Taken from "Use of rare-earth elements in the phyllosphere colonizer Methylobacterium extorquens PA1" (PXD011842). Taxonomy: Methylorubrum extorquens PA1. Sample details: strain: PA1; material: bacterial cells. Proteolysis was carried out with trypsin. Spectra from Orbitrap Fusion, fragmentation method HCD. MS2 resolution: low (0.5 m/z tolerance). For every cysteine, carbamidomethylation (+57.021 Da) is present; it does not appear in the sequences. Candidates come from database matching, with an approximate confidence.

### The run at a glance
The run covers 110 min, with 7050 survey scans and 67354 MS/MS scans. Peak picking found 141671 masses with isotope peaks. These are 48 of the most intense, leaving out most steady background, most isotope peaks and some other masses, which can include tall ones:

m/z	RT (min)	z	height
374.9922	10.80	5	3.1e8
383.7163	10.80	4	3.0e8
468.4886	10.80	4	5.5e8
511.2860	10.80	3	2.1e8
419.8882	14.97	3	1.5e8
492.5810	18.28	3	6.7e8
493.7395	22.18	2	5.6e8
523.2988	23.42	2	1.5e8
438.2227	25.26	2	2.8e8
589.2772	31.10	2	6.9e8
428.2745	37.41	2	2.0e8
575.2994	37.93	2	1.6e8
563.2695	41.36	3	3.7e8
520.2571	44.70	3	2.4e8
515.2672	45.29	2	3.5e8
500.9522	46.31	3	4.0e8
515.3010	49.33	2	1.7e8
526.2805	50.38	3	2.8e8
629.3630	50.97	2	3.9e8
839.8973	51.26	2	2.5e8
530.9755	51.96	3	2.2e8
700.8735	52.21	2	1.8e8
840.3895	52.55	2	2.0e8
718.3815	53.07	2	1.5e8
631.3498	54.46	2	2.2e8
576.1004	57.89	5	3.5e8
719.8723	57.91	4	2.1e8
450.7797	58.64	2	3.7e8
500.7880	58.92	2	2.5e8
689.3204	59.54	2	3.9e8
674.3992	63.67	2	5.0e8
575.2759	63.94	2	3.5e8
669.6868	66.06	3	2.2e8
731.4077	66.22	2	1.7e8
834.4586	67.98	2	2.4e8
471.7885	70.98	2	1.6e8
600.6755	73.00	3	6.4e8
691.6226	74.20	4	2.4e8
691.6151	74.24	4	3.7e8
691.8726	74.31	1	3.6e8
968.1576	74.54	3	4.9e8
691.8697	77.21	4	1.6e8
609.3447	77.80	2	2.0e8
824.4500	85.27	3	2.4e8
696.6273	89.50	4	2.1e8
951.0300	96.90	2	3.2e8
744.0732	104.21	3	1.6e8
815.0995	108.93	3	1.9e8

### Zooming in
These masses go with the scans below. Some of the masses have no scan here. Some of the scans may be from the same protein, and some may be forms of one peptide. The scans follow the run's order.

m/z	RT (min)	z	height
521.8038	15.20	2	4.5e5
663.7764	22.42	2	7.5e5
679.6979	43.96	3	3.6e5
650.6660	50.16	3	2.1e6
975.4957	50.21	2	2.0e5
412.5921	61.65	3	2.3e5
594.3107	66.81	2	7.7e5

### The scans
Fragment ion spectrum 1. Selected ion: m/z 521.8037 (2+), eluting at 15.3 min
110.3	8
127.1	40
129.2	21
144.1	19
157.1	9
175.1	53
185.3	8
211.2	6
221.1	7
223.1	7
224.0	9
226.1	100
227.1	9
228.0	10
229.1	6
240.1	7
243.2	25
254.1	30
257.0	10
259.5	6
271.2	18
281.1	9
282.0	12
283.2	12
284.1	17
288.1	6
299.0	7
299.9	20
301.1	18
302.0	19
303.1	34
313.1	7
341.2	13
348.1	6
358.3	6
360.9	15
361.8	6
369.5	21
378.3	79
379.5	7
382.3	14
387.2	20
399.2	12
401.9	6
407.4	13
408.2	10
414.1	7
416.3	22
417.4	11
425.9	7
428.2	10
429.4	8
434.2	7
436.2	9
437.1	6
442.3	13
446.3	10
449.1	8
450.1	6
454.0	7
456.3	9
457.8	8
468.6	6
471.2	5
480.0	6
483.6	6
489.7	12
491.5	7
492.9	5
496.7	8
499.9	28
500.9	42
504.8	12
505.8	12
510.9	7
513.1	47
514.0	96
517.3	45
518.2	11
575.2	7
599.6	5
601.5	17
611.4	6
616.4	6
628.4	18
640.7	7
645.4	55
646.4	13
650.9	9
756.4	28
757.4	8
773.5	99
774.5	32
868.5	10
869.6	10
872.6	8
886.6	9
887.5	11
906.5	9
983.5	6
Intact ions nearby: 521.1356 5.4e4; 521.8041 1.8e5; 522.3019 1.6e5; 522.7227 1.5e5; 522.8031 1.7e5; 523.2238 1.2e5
Putative peptide: RLVLAEADR, tentative
From: PD-(D/E)XK endonuclease-like domain-containing protein (TK0001_0886, A0A2N9AJG0, Methylorubrum extorquens), if the peptide is right
Annotated peaks: a1 129.2, y1-H2O 157.1, y1 175.1, a3 341.2, parent-H2O²⁺ 513.1, y7-NH3 756.4, y7-NH3 M+1 757.4, y7 773.5, y7 M+1 774.5, b8 868.5, y8 886.6

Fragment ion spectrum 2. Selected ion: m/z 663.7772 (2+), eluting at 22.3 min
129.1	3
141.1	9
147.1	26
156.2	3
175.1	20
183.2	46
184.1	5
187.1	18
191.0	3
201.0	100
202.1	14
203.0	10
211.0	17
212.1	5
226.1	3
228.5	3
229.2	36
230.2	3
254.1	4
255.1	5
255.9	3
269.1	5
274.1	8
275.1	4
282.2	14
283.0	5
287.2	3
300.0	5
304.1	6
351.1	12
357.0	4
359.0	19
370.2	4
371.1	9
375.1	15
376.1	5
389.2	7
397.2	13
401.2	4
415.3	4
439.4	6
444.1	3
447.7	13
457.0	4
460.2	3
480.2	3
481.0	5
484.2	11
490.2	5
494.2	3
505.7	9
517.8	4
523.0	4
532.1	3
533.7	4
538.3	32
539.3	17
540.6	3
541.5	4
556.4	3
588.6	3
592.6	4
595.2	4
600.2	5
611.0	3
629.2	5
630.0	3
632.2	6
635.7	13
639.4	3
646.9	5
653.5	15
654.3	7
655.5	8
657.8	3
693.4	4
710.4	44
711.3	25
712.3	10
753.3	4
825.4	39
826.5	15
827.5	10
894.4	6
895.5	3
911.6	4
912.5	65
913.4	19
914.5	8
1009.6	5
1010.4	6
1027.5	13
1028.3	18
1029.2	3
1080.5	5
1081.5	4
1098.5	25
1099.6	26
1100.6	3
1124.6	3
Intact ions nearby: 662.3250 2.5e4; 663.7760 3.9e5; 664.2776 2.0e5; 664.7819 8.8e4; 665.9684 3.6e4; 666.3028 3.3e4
Putative peptide: EVADSDGDYAER, confident
From: RNA polymerase sigma factor (KEC54_27850, A0AAX3WHX2, Methylorubrum extorquens)
Annotated peaks: y1 175.1, a2 201.0, b2 229.2, b3-H2O 282.2, y2-NH3 287.2, y3 375.1, y3 M+1 376.1, b4-H2O 397.2, b4 415.3, y4 538.3, y5 653.5, y6-NH3 693.4, y6 710.4, y6 M+1 711.3, y7 825.4, y7 M+1 826.5, y8-H2O 894.4, y8 912.5, y8 M+1 913.4, y9-NH3 1010.4, y9 1027.5, y10-H2O 1080.5, y10 1098.5

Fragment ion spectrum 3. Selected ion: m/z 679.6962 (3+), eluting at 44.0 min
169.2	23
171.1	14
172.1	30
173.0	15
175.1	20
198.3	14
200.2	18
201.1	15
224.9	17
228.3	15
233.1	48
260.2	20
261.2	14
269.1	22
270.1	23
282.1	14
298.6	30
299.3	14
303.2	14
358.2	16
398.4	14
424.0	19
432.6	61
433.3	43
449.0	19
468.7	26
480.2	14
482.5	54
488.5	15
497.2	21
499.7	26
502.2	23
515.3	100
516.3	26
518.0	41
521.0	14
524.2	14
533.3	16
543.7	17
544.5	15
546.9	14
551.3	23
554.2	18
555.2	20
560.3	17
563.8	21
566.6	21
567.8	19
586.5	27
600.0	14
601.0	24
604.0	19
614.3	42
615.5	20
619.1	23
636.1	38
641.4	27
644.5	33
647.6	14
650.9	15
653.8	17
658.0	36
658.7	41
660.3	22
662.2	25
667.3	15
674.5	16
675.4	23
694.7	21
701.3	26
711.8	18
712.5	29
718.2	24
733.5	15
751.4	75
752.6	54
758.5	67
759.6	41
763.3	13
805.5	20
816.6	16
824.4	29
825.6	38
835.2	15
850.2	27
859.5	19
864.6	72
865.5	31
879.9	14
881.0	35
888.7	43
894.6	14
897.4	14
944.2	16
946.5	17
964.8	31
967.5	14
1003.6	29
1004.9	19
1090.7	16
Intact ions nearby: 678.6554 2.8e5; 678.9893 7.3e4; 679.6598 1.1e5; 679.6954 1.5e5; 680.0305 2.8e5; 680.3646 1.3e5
Putative peptide: ERPGDPVIVAGSTGSVPATAR, confident
From: PD-(D/E)XK endonuclease-like domain-containing protein (TK0001_0886, A0A2N9AJG0, Methylorubrum extorquens)
Annotated peaks: y1 175.1, b9²⁺ 482.5, y5 515.3, y5 M+1 516.3, b10²⁺ 518.0, b5 555.2, y6 614.3, b15²⁺ 712.5, b7 751.4, y8 758.5, y8 M+1 759.6, y9 859.5, b8 864.6, b8 M+1 865.5, y11 1003.6

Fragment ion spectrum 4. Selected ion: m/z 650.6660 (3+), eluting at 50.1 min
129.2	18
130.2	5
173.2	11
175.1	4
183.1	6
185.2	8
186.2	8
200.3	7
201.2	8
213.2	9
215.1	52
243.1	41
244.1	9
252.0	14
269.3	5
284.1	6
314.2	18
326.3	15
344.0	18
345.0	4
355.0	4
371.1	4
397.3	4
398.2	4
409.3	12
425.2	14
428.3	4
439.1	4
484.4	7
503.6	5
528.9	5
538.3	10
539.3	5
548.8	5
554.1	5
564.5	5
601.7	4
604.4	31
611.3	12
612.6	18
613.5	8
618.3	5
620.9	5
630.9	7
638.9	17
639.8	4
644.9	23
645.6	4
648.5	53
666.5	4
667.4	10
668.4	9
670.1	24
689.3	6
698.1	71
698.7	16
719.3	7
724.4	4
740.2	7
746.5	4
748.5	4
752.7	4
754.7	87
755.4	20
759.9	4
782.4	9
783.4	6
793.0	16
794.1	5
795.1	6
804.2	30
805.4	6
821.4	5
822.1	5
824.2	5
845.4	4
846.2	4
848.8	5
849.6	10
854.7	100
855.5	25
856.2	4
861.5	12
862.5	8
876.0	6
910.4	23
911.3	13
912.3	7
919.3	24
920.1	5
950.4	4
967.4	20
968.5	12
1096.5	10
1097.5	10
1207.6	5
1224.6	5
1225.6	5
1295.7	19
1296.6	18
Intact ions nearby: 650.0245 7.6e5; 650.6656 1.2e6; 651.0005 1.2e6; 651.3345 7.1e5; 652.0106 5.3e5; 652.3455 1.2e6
Putative peptide: LETVLVAQEGKDEESFR, confident
From: RNA polymerase sigma factor (KEC54_27850, A0AAX3WHX2, Methylorubrum extorquens)
Annotated peaks: y1 175.1, a2 215.1, b2 243.1, b3 344.0, y3 409.3, b4-H2O 425.2, y8²⁺ 484.4, y4 538.3, y9²⁺ 548.8, y10²⁺ 612.6, parent-H2O³⁺ 644.9, y11²⁺ 648.5, y5 667.4, y12²⁺ 698.1, y13²⁺ 754.7, y6 782.4, y6 M+1 783.4, y14²⁺ 804.2, y15²⁺ 854.7, y7 910.4, y7 M+1 911.3, y16²⁺ 919.3, y8 967.4, y8 M+1 968.5, y9 1096.5, y10 1224.6, y10 M+1 1225.6, y11 1295.7, y11 M+1 1296.6

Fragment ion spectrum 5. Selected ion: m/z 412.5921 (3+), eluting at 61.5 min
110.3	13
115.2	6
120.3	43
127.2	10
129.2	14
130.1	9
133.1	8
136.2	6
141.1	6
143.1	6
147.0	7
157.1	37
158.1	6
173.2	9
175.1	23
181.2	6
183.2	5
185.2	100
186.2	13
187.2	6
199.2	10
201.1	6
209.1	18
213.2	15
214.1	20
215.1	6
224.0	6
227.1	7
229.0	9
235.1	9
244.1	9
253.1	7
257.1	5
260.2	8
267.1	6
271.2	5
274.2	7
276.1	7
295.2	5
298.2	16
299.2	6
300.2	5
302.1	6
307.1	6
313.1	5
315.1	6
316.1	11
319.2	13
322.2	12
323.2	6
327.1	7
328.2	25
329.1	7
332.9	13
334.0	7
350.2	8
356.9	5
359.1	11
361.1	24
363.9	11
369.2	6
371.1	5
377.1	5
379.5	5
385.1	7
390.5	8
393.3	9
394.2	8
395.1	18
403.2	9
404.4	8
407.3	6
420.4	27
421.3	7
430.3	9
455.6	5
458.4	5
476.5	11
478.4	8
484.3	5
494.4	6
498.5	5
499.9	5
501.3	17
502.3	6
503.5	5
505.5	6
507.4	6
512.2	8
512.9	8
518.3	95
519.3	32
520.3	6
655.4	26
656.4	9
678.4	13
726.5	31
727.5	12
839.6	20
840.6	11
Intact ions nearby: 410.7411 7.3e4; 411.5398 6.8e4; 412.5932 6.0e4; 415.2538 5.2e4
Putative peptide: VIALLAHPFVR, confident
From: PD-(D/E)XK endonuclease-like domain-containing protein (TK0001_0886, A0A2N9AJG0, Methylorubrum extorquens)
Annotated peaks: imm(F) 120.3, y1-H2O 157.1, y1 175.1, a2 185.2, b2 213.2, y2 274.2, y5²⁺ 328.2, y6²⁺ 363.9, y7²⁺ 420.4, y4-NH3 501.3, y4-NH3 M+1 502.3, y9²⁺ 512.2, y4 518.3, y4 M+1 519.3, y5 655.4, y5 M+1 656.4, y6 726.5, y6 M+1 727.5, y7 839.6, y7 M+1 840.6

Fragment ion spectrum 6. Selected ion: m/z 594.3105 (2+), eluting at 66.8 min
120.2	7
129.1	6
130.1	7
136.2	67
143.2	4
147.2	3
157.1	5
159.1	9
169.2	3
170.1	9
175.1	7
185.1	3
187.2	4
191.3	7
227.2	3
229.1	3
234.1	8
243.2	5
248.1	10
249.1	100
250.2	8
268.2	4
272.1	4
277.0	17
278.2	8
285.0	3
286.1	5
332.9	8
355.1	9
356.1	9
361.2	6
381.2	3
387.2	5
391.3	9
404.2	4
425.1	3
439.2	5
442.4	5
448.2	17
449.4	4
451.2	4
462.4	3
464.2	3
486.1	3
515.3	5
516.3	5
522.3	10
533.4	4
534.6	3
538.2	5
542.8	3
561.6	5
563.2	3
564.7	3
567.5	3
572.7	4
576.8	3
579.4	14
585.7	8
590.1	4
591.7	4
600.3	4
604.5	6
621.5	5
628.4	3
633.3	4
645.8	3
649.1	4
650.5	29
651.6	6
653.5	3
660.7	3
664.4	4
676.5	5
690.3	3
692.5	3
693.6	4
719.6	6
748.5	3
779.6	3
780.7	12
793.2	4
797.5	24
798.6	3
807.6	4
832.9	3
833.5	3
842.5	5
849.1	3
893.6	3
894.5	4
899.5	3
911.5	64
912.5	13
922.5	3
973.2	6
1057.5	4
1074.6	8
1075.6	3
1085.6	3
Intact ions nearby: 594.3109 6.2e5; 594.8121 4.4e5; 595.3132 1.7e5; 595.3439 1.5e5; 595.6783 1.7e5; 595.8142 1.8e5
Putative peptide: LYNFAMSLTK, confident
From: RNA polymerase sigma factor (KEC54_27850, A0AAX3WHX2, Methylorubrum extorquens)
Annotated peaks: imm(F) 120.2, y1-H2O 129.1, y1-NH3 130.1, imm(Y) 136.2, y1 147.2, y2 248.1, a2 249.1, b2 277.0, b3 391.3, y4 448.2, y5 579.4, parent-H2O²⁺ 585.7, y6 650.5, y6 M+1 651.6, y7-H2O 779.6, y7 797.5, y7 M+1 798.6, y8-NH3 894.5, y8 911.5, y8 M+1 912.5, b8-H2O 922.5, y9 1074.6, y9 M+1 1075.6

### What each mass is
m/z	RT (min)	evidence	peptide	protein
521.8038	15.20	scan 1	RLVLAEADR (uncertain)	PD-(D/E)XK endonuclease-like domain-containing protein (A0A2N9AJG0), if the peptide is right
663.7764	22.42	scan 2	EVADSDGDYAER	RNA polymerase sigma factor (A0AAX3WHX2)
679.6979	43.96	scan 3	ERPGDPVIVAGSTGSVPATAR	PD-(D/E)XK endonuclease-like domain-containing protein (A0A2N9AJG0)
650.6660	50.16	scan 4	LETVLVAQEGKDEESFR	RNA polymerase sigma factor (A0AAX3WHX2)
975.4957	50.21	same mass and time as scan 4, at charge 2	LETVLVAQEGKDEESFR	RNA polymerase sigma factor (A0AAX3WHX2)
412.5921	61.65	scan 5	VIALLAHPFVR	PD-(D/E)XK endonuclease-like domain-containing protein (A0A2N9AJG0)
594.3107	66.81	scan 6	LYNFAMSLTK	RNA polymerase sigma factor (A0AAX3WHX2)

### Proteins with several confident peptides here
- Scans 2, 4 and 6: 3 peptides of RNA polymerase sigma factor (KEC54_27850, A0AAX3WHX2, Methylorubrum extorquens). These scans cover residues 57-73, 83-92 and 143-154 of its 248 residues.
- Scans 3 and 5: 2 peptides of PD-(D/E)XK endonuclease-like domain-containing protein (TK0001_0886, A0A2N9AJG0, Methylorubrum extorquens). These scans cover residues 227-247 and 447-457 of its 1047 residues. Scan 1 may belong here too.